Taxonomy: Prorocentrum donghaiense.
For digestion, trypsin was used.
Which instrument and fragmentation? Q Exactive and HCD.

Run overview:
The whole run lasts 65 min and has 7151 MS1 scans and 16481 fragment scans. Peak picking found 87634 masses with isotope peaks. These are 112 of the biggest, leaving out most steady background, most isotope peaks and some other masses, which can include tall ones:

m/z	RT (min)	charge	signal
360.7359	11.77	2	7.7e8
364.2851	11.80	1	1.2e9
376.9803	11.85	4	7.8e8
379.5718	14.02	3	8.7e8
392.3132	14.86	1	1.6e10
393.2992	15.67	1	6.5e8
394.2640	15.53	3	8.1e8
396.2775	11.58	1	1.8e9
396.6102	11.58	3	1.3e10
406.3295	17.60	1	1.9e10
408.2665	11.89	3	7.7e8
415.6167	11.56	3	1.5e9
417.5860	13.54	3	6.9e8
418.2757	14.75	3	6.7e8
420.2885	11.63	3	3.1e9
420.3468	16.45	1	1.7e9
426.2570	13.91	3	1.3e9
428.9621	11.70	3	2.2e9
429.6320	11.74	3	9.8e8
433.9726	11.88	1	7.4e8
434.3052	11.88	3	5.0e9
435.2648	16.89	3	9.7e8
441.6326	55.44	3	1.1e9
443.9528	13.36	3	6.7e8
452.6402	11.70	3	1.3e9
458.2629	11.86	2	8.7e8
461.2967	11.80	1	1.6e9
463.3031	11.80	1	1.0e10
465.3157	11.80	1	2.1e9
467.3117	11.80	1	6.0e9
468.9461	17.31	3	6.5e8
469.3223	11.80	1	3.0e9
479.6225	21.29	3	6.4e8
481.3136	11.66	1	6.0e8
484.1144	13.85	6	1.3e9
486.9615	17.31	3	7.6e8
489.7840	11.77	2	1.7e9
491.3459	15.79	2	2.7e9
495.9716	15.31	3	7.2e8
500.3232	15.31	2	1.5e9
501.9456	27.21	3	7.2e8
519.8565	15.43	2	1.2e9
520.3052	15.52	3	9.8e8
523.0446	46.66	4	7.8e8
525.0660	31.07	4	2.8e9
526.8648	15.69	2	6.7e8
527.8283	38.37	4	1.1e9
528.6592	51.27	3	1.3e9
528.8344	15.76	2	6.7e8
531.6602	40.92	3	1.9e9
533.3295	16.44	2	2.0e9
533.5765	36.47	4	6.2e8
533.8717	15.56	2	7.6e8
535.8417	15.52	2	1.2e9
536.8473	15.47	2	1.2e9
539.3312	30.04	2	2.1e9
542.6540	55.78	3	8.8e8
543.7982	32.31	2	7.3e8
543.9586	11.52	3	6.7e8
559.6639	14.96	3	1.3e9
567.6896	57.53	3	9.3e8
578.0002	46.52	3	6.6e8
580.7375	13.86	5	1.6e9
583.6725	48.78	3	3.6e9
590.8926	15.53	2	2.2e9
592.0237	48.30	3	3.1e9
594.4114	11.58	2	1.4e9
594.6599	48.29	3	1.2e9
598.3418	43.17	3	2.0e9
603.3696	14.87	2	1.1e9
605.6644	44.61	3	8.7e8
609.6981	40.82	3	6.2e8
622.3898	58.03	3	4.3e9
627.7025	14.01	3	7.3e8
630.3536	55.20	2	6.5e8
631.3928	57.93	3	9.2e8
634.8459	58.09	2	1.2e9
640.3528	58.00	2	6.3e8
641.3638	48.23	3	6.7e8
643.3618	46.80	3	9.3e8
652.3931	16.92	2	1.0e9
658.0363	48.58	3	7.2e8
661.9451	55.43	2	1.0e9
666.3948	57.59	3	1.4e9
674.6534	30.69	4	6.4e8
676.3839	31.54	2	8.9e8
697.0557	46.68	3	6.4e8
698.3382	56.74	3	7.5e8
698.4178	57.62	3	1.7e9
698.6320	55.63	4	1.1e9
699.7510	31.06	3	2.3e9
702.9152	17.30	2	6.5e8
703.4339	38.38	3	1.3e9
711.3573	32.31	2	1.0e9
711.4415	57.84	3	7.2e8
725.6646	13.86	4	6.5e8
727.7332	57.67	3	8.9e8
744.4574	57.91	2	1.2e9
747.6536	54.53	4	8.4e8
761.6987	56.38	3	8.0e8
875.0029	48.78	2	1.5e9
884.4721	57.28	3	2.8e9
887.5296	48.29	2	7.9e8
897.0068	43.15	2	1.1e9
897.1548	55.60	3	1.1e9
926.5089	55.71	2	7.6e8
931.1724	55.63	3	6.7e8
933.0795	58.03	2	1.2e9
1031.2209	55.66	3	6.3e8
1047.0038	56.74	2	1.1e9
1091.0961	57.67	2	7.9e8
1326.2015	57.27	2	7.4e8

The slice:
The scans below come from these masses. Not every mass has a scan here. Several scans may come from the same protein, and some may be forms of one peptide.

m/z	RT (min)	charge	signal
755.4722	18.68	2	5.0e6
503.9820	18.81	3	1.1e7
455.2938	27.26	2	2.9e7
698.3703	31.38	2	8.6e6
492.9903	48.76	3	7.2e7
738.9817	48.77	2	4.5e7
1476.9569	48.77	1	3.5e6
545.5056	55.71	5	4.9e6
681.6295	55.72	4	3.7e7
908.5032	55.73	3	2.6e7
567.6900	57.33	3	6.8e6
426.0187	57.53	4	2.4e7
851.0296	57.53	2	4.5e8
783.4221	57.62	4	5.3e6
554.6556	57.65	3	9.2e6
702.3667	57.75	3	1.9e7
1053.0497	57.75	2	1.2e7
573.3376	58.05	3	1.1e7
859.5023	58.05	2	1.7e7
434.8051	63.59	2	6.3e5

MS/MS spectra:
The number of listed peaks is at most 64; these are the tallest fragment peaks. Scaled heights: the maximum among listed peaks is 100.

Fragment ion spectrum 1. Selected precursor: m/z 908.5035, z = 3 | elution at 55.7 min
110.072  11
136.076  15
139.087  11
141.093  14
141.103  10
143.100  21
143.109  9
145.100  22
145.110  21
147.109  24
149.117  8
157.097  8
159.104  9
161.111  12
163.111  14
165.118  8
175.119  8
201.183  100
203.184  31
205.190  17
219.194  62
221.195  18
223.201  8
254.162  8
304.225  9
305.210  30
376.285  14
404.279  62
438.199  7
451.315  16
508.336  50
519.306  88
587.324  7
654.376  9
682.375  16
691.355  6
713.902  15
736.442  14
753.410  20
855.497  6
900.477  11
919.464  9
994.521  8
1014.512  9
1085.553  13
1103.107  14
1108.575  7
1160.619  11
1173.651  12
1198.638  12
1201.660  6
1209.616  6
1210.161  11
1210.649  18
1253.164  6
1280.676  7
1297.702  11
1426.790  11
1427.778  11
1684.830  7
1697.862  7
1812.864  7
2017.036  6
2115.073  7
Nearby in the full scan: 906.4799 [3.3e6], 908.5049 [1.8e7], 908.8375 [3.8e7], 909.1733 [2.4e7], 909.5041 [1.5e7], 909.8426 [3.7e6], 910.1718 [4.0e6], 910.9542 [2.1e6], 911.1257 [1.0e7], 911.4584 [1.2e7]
Sequence: [iTRAQ8plex]-VDYAFNALVPRPPQDIDGK[iTRAQ8plex]
Estimated confidence: very strong
Next best: nothing close
From: ATPTG10-like domain-containing protein (PCOR1329_LOCUS69107, A0ABN9WNQ5, Prorocentrum cordatum)
Ion assignments: imm. Y = 136.08, int PR = 254.16, cleaved tag = 305.21, a1 = 376.29, b1 = 404.28, int PPQD = 438.20, y1 = 451.32, y2 = 508.34, b2 = 519.31, y8++ = 587.32, a3 = 654.38, b3 = 682.38, y10++ = 713.90, y4 = 736.44, b4 = 753.41, y13++ = 855.50, b5 = 900.48, b15++ = 994.52, b6 = 1014.51, b7 = 1085.55, y17++ = 1103.11, b17++ = 1108.58, y18++ = 1160.62, y8 = 1173.65, b8 = 1198.64, b9-NH3 = 1280.68, b9 = 1297.70, y10 = 1426.79

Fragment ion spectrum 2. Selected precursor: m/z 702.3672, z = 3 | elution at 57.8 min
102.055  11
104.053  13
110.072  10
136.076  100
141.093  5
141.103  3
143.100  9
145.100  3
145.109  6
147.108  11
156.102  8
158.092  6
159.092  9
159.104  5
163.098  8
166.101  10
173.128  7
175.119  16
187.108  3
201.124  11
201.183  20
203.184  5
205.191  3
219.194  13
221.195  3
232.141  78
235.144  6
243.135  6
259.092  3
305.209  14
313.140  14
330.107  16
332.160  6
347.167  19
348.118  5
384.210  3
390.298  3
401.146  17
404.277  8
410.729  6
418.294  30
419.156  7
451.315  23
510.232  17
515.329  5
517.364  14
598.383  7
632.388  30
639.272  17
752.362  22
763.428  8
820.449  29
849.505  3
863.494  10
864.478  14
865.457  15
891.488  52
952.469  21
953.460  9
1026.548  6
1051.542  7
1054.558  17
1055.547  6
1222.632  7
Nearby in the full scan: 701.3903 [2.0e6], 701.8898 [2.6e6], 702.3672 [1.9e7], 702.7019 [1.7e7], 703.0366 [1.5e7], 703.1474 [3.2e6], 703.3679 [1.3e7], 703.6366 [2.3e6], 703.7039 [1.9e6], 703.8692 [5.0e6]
Sequence: [iTRAQ8plex]-IVDMGAYVSLLEYDGR
Estimated confidence: very strong
Next best: nothing close
From: S1 motif domain-containing protein (PCOR1329_LOCUS77525, A0ABN9XKH7, Prorocentrum cordatum)
Ion assignments: imm. E = 102.06, imm. M = 104.05, imm. Y = 136.08, y1-NH3 = 158.09, int SL-CO = 173.13, y1 = 175.12, int VS = 187.11, int SL = 201.12, y2 = 232.14, int LE = 243.14, y3 = 347.17, a1 = 390.30, b1 = 418.29, y4 = 510.23, b2 = 517.36, b3 = 632.39, y5 = 639.27, y6 = 752.36, b4 = 763.43, b5 = 820.45, a6 = 863.49, y7 = 865.46, b6 = 891.49, y8 = 952.47, y9 = 1051.54, b7 = 1054.56, b9-H2O = 1222.63

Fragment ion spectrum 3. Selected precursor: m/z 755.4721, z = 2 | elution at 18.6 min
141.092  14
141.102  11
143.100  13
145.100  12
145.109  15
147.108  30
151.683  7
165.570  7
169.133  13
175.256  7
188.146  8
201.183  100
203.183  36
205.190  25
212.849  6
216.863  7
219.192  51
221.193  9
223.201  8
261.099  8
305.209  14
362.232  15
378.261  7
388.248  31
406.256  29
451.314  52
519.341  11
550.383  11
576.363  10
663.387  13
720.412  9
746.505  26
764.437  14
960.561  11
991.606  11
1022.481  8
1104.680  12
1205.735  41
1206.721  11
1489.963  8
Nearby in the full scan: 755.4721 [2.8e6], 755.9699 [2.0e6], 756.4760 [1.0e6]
Sequence: [iTRAQ8plex]-TIGSTPVVK[iTRAQ8plex]
Estimated confidence: very strong
Next best: nothing close
From: Tryptophan synthase beta chain-like PALP domain-containing protein (PCOR1329_LOCUS21593, A0ABN9RKH6, Prorocentrum cordatum)
Ion assignments: cleaved tag = 305.21, a1 = 378.26, b1 = 406.26, y1 = 451.31, b2 = 519.34, y2 = 550.38, b3 = 576.36, b4 = 663.39, y4 = 746.51, b5 = 764.44, b7 = 960.56, y7 = 991.61, y8 = 1104.68

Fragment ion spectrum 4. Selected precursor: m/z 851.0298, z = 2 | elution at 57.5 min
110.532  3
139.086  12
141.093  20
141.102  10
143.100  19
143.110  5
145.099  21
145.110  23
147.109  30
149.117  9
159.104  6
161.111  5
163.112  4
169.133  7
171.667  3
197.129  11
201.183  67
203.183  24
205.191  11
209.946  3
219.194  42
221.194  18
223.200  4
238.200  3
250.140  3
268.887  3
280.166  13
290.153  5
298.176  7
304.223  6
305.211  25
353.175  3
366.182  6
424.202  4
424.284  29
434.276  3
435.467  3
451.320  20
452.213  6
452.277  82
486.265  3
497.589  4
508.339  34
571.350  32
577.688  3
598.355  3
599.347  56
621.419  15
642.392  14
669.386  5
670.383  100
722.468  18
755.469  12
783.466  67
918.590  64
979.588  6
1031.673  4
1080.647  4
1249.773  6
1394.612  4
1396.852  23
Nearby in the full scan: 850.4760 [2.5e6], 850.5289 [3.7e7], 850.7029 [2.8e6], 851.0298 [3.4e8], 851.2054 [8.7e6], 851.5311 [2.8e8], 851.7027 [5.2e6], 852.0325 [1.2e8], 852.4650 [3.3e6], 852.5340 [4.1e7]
Sequence: [iTRAQ8plex]-FFALPVTLGK[iTRAQ8plex]
Estimated confidence: very strong
Next best: nothing close
From: Lactate/malate dehydrogenase C-terminal domain-containing protein (PCOR1329_LOCUS17916, A0ABN9R777, Prorocentrum cordatum)
Ion assignments: int PV-CO = 169.13, int PV = 197.13, int PVT-H2O = 280.17, int PVT = 298.18, cleaved tag = 305.21, a1 = 424.28, y1 = 451.32, b1 = 452.28, y2 = 508.34, a2 = 571.35, b2 = 599.35, y3 = 621.42, a3 = 642.39, b3 = 670.38, y4 = 722.47, a4 = 755.47, b4 = 783.47, y6 = 918.59, b6 = 979.59, y7 = 1031.67, y9 = 1249.77

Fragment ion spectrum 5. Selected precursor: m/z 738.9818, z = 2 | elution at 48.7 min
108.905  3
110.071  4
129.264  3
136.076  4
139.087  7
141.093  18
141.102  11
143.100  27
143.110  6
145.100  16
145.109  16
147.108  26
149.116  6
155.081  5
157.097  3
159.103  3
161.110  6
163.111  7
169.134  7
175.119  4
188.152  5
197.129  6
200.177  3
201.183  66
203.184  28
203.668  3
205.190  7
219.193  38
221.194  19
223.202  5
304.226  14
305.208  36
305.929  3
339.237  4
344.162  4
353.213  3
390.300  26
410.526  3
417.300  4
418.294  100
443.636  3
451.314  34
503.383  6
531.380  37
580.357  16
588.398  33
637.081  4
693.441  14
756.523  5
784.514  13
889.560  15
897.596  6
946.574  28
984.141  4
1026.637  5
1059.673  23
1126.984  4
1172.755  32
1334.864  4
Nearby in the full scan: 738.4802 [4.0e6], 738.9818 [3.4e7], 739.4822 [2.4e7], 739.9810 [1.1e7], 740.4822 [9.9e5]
Sequence: [iTRAQ8plex]-LLGPVLEK[iTRAQ8plex]
Estimated confidence: moderate
Next best: nothing close
From: Rab GDP dissociation inhibitor (PCOR1329_LOCUS76964, A0ABN9XLT7, Prorocentrum cordatum), if the peptide is right
Ion assignments: int GP = 155.08, int PV-CO = 169.13, int PV = 197.13, cleaved tag = 305.21, a1 = 390.30, b1 = 418.29, y1 = 451.31, a2 = 503.38, b2 = 531.38, y2 = 580.36, b3 = 588.40, y3 = 693.44, a5 = 756.52, b5 = 784.51, y5 = 889.56, b6 = 897.60, y6 = 946.57, b7 = 1026.64, y7 = 1059.67

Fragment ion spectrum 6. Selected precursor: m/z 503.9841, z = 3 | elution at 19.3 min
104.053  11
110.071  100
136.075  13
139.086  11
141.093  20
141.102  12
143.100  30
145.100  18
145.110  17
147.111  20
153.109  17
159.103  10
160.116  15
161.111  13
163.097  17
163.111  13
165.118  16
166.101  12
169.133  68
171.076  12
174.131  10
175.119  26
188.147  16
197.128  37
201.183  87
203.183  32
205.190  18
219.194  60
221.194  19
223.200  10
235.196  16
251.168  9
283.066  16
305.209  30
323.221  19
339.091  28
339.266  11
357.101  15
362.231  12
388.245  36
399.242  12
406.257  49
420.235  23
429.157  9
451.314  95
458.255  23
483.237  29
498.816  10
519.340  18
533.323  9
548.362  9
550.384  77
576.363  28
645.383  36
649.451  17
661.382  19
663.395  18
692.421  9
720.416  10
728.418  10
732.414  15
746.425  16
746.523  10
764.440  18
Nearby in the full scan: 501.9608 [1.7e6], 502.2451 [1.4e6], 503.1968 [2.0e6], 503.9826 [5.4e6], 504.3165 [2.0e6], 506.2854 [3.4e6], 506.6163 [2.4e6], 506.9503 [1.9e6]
Same neutral mass as scan 3, in a different charge state. Shared peaks include scan 3's b1, b2, b3, b4, b5, y1 and y2.
Sequence: [iTRAQ8plex]-TIGSTPVVK[iTRAQ8plex]
Estimated confidence: very strong
Next best: nothing close
From: Tryptophan synthase beta chain-like PALP domain-containing protein (PCOR1329_LOCUS21593, A0ABN9RKH6, Prorocentrum cordatum)
Ion assignments: cleaved tag = 305.21, b1 = 406.26, y1 = 451.31, b2 = 519.34, a3 = 548.36, y2 = 550.38, b3 = 576.36, b4-H2O = 645.38, y3 = 649.45, b4 = 663.40, b5-H2O = 746.43, b5 = 764.44

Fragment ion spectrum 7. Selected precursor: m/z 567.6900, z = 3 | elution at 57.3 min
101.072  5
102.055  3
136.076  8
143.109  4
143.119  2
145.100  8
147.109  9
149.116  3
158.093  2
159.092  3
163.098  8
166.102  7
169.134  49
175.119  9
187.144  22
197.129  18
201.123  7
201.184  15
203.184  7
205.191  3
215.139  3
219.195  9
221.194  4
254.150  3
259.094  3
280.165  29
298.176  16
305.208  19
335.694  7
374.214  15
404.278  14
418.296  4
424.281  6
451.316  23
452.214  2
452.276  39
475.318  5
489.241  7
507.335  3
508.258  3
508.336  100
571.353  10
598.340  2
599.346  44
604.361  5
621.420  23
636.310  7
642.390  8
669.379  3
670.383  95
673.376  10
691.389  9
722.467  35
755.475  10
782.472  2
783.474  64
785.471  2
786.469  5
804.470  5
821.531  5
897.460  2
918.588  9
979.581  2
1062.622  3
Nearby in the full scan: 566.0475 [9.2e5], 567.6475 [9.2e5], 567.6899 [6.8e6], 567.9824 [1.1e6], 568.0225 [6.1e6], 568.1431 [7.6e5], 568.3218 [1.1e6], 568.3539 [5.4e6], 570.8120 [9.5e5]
The same neutral mass as scan 4, in a different charge state and at about the same time. Shared peaks include scan 4's b3, b4, b6, y1, y2, y3, y4 and y6.
Sequence: [iTRAQ8plex]-FFALPVTLGK[iTRAQ8plex]
Estimated confidence: very strong
Next best: nothing close
From: Lactate/malate dehydrogenase C-terminal domain-containing protein (PCOR1329_LOCUS17916, A0ABN9R777, Prorocentrum cordatum)
Ion assignments: int PV-CO = 169.13, int TL-CO = 187.14, int PV = 197.13, int VT = 201.12, int TL = 215.14, int PVT-H2O = 280.17, int PVT = 298.18, cleaved tag = 305.21, a1 = 424.28, y1 = 451.32, b1 = 452.28, y7-H2O++ = 507.34, y2 = 508.34, a2 = 571.35, b2 = 599.35, y3 = 621.42, a3 = 642.39, b3 = 670.38, y4 = 722.47, a4 = 755.48, b4 = 783.47, y5 = 821.53, y6 = 918.59, b6 = 979.58, b7-H2O = 1062.62

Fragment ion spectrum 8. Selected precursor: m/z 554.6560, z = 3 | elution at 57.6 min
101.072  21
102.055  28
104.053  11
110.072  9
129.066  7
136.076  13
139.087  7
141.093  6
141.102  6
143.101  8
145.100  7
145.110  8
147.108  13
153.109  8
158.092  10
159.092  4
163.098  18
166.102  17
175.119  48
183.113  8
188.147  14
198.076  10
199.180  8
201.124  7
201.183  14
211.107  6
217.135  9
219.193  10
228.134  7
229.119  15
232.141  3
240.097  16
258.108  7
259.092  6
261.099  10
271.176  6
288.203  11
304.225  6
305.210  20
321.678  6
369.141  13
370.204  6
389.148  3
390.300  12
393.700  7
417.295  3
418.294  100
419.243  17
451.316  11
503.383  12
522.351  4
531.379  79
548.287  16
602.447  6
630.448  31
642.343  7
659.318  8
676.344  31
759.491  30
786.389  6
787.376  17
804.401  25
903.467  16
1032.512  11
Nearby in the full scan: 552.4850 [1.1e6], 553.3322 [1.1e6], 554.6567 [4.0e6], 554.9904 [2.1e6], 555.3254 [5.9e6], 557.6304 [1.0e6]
Sequence: [iTRAQ8plex]-LLVEVQQEMLR
Estimated confidence: very strong
Next best: nothing close
From: GS catalytic domain-containing protein (PCOR1329_LOCUS51636, A0ABN9UTW4, Prorocentrum cordatum)
Ion assignments: imm. Q = 101.07, imm. E = 102.06, imm. M = 104.05, y1-NH3 = 158.09, y1 = 175.12, int VE-CO = 201.12, int VE-H2O = 211.11, int VQ = 228.13, int VE = 229.12, int QE-H2O = 240.10, int QE = 258.11, y2-NH3 = 271.18, y2 = 288.20, cleaved tag = 305.21, int QEM = 389.15, a1 = 390.30, y6-H2O++ = 393.70, b1 = 418.29, y3 = 419.24, a2 = 503.38, b2 = 531.38, y4 = 548.29, a3 = 602.45, b3 = 630.45, y5-NH3 = 659.32, y5 = 676.34, b4 = 759.49, y6-H2O = 786.39, y6-NH3 = 787.38, y6 = 804.40, y7 = 903.47, y8 = 1032.51

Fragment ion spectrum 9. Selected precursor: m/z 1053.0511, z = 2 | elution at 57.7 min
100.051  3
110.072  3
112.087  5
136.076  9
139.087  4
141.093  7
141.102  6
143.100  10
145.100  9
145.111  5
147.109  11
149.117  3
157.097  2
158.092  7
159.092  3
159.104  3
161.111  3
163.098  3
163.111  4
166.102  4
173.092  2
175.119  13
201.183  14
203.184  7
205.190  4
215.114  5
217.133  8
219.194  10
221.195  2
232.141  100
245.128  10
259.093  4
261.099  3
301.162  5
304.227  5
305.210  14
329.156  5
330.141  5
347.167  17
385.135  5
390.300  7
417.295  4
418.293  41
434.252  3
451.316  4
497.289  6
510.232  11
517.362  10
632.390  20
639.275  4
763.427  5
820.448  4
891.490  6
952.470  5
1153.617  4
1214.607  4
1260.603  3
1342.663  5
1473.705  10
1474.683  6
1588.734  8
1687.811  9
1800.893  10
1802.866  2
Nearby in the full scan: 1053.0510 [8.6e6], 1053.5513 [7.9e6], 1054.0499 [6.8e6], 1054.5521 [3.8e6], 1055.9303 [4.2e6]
Same neutral mass as scan 2, at another charge and at about the same time. The peaks in common include that scan's b5, b6, y1, y2, y3, y4, y5 and y8.
Sequence: [iTRAQ8plex]-IVDMGAYVSLLEYDGR
Estimated confidence: strong
Next best: nothing close
From: S1 motif domain-containing protein (PCOR1329_LOCUS77525, A0ABN9XKH7, Prorocentrum cordatum)
Ion assignments: imm. R-NH3 = 112.09, imm. Y = 136.08, y1-NH3 = 158.09, y1 = 175.12, y2-NH3 = 215.11, y2 = 232.14, cleaved tag = 305.21, y3-H2O = 329.16, y3-NH3 = 330.14, y3 = 347.17, a1 = 390.30, b1 = 418.29, y4 = 510.23, b2 = 517.36, b3 = 632.39, y5 = 639.28, b4 = 763.43, b5 = 820.45, b6 = 891.49, y8 = 952.47, b8 = 1153.62, y10 = 1214.61, y12 = 1342.66, y13 = 1473.71, y14 = 1588.73, y15 = 1687.81

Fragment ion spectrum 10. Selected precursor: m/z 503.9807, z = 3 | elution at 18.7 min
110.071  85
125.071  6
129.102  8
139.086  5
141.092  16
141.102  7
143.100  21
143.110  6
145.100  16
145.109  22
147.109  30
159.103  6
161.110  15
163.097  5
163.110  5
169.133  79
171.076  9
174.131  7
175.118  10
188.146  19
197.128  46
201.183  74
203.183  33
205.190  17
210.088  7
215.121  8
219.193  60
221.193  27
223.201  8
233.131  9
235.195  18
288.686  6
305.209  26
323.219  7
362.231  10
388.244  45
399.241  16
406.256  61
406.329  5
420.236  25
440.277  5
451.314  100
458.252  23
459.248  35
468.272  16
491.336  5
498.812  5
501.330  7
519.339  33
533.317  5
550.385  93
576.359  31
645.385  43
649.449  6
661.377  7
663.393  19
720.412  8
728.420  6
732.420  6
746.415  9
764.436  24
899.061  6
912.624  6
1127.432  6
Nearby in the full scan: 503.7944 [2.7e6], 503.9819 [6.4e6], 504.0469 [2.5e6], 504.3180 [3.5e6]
Same neutral mass as scan 3, at another charge and at about the same time. Shared peaks include scan 3's b1, b2, b3, b4, b5, y1 and y2.
Sequence: [iTRAQ8plex]-TIGSTPVVK[iTRAQ8plex]
Estimated confidence: strong
Next best: nothing close
From: Tryptophan synthase beta chain-like PALP domain-containing protein (PCOR1329_LOCUS21593, A0ABN9RKH6, Prorocentrum cordatum)
Ion assignments: cleaved tag = 305.21, b1 = 406.26, y1 = 451.31, b2-H2O = 501.33, b2 = 519.34, y2 = 550.39, b3 = 576.36, b4-H2O = 645.39, y3 = 649.45, b4 = 663.39, b5 = 764.44

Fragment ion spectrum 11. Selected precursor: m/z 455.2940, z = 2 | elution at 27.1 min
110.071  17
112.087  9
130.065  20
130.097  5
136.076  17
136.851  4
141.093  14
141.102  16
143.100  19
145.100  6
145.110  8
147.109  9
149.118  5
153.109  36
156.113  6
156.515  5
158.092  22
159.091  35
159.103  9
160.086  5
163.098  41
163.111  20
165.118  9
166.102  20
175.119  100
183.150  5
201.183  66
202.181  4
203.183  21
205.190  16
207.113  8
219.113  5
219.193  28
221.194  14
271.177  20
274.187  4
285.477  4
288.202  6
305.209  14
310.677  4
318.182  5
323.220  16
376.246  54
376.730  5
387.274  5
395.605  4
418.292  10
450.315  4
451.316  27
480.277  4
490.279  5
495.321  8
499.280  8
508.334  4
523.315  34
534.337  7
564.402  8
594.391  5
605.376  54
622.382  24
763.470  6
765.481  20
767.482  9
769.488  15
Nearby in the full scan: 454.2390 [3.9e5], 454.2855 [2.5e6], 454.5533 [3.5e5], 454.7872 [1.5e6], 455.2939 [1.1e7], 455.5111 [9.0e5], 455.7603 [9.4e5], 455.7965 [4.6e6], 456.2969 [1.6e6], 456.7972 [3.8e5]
Sequence: unidentified

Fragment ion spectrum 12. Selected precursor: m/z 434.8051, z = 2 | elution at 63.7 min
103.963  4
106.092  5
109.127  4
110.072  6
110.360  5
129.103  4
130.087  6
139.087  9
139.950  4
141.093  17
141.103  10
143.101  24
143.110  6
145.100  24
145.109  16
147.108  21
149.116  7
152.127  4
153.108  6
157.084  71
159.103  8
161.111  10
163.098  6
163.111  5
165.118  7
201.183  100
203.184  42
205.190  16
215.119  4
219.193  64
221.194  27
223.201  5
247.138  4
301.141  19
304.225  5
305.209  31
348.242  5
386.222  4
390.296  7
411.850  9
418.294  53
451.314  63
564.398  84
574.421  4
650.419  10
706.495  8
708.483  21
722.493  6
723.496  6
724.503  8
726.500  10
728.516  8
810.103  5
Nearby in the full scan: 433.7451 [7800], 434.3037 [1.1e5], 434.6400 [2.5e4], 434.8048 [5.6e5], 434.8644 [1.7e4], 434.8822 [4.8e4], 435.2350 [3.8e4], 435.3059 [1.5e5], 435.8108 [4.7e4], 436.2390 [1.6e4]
Sequence: unknown

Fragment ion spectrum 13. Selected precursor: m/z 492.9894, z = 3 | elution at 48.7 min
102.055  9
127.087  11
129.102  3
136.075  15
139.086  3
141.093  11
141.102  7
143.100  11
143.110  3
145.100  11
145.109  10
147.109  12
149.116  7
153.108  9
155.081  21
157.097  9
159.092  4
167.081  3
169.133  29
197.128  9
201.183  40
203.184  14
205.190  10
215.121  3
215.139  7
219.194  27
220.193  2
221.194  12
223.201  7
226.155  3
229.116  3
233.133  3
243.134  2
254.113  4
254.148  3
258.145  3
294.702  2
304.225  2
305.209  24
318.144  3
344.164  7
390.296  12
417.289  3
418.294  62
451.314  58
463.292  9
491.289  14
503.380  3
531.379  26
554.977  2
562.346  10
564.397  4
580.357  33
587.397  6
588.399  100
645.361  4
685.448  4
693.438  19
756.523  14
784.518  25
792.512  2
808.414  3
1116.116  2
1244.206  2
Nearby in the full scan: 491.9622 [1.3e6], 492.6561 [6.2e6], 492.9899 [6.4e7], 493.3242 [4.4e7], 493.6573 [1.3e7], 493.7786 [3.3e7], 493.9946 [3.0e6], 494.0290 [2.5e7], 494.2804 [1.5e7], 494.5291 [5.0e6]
Sequence: [iTRAQ8plex]-LLGPVLEK[iTRAQ8plex]
Estimated confidence: very strong
Next best: nothing close
From: Rab GDP dissociation inhibitor (PCOR1329_LOCUS76964, A0ABN9XLT7, Prorocentrum cordatum)
Ion assignments: imm. E = 102.06, int GP-CO = 127.09, int GP = 155.08, int PV-CO = 169.13, int PV = 197.13, int LE-CO = 215.14, int LE = 243.13, int GPV = 254.15, cleaved tag = 305.21, a1 = 390.30, b1 = 418.29, y1 = 451.31, a2 = 503.38, b2 = 531.38, y2-H2O = 562.35, y2 = 580.36, b3 = 588.40, b4 = 685.45, y3 = 693.44, a5 = 756.52, b5 = 784.52, y4 = 792.51

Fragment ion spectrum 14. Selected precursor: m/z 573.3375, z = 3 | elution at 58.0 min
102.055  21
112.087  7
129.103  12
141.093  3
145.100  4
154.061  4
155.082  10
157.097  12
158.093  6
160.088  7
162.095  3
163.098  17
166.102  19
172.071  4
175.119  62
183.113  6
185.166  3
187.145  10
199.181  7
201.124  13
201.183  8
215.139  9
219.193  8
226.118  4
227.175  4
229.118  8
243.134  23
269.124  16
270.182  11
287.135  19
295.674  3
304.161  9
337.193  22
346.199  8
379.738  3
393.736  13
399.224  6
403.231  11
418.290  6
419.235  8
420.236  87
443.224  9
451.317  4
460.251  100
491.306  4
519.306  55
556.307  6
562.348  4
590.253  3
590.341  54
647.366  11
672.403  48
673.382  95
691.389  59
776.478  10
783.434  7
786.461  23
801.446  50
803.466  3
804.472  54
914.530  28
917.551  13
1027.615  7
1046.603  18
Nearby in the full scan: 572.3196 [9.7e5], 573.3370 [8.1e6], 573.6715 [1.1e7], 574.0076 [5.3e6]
Sequence: [iTRAQ8plex]-DVATLLEVLGVER
Estimated confidence: very strong
Next best: nothing close
From: Ribosome assembly protein 3 (PCOR1329_LOCUS54395, A0ABN9V3X3, Prorocentrum cordatum)
Ion assignments: imm. E = 102.06, imm. R-NH3 = 112.09, int GV-CO = 129.10, int GV = 157.10, y1-NH3 = 158.09, y1 = 175.12, int TL-CO = 187.15, int LL-CO = 199.18, int EV-CO = 201.12, int TL = 215.14, int LL = 227.18, int EV = 229.12, int LE = 243.13, int VLG = 270.18, y2-NH3 = 287.14, y2 = 304.16, int EVLG = 399.22, y3 = 403.23, b1 = 420.24, y4-NH3 = 443.22, y4 = 460.25, a2 = 491.31, b2 = 519.31, y5-NH3 = 556.31, a3 = 562.35, b3 = 590.34, y6 = 672.40, b4-H2O = 673.38, b4 = 691.39, a5 = 776.48, y7-H2O = 783.43, b5-H2O = 786.46, y7 = 801.45, b5 = 804.47, y8 = 914.53, b6 = 917.55, y9 = 1027.62, b7 = 1046.60

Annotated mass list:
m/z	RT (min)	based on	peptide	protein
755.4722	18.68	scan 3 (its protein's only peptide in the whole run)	[iTRAQ8plex]-TIGSTPVVK[iTRAQ8plex]	Tryptophan synthase beta chain-like PALP domain-containing protein (A0ABN9RKH6) (rests on one peptide)
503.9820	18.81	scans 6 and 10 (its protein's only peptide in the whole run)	[iTRAQ8plex]-TIGSTPVVK[iTRAQ8plex]	Tryptophan synthase beta chain-like PALP domain-containing protein (A0ABN9RKH6) (rests on one peptide)
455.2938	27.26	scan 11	not assigned	-
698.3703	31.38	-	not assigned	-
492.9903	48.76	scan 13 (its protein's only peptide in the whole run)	[iTRAQ8plex]-LLGPVLEK[iTRAQ8plex]	Rab GDP dissociation inhibitor (A0ABN9XLT7) (rests on one peptide)
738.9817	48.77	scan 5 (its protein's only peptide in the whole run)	[iTRAQ8plex]-LLGPVLEK[iTRAQ8plex] (uncertain)	Rab GDP dissociation inhibitor (A0ABN9XLT7), if the peptide is right (rests on one peptide)
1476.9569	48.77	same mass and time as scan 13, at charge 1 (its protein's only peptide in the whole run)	[iTRAQ8plex]-LLGPVLEK[iTRAQ8plex]	Rab GDP dissociation inhibitor (A0ABN9XLT7) (rests on one peptide)
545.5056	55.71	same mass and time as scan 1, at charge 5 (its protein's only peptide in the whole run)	[iTRAQ8plex]-VDYAFNALVPRPPQDIDGK[iTRAQ8plex]	ATPTG10-like domain-containing protein (A0ABN9WNQ5) (rests on one peptide)
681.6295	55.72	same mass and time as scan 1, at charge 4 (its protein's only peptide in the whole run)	[iTRAQ8plex]-VDYAFNALVPRPPQDIDGK[iTRAQ8plex]	ATPTG10-like domain-containing protein (A0ABN9WNQ5) (rests on one peptide)
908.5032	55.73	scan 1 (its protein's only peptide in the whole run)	[iTRAQ8plex]-VDYAFNALVPRPPQDIDGK[iTRAQ8plex]	ATPTG10-like domain-containing protein (A0ABN9WNQ5) (rests on one peptide)
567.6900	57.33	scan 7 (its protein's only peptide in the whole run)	[iTRAQ8plex]-FFALPVTLGK[iTRAQ8plex]	Lactate/malate dehydrogenase C-terminal domain-containing protein (A0ABN9R777) (rests on one peptide)
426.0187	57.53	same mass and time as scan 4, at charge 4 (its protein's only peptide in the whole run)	[iTRAQ8plex]-FFALPVTLGK[iTRAQ8plex]	Lactate/malate dehydrogenase C-terminal domain-containing protein (A0ABN9R777) (rests on one peptide)
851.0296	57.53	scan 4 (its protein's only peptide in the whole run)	[iTRAQ8plex]-FFALPVTLGK[iTRAQ8plex]	Lactate/malate dehydrogenase C-terminal domain-containing protein (A0ABN9R777) (rests on one peptide)
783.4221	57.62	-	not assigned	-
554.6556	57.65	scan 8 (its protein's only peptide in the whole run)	[iTRAQ8plex]-LLVEVQQEMLR	GS catalytic domain-containing protein (A0ABN9UTW4) (rests on one peptide)
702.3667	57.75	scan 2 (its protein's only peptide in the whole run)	[iTRAQ8plex]-IVDMGAYVSLLEYDGR	S1 motif domain-containing protein (A0ABN9XKH7) (rests on one peptide)
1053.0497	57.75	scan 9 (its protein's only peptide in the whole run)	[iTRAQ8plex]-IVDMGAYVSLLEYDGR	S1 motif domain-containing protein (A0ABN9XKH7) (rests on one peptide)
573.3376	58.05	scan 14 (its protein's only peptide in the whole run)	[iTRAQ8plex]-DVATLLEVLGVER	Ribosome assembly protein 3 (A0ABN9V3X3) (rests on one peptide)
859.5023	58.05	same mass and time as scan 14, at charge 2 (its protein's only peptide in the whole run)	[iTRAQ8plex]-DVATLLEVLGVER	Ribosome assembly protein 3 (A0ABN9V3X3) (rests on one peptide)
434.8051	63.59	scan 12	not assigned	-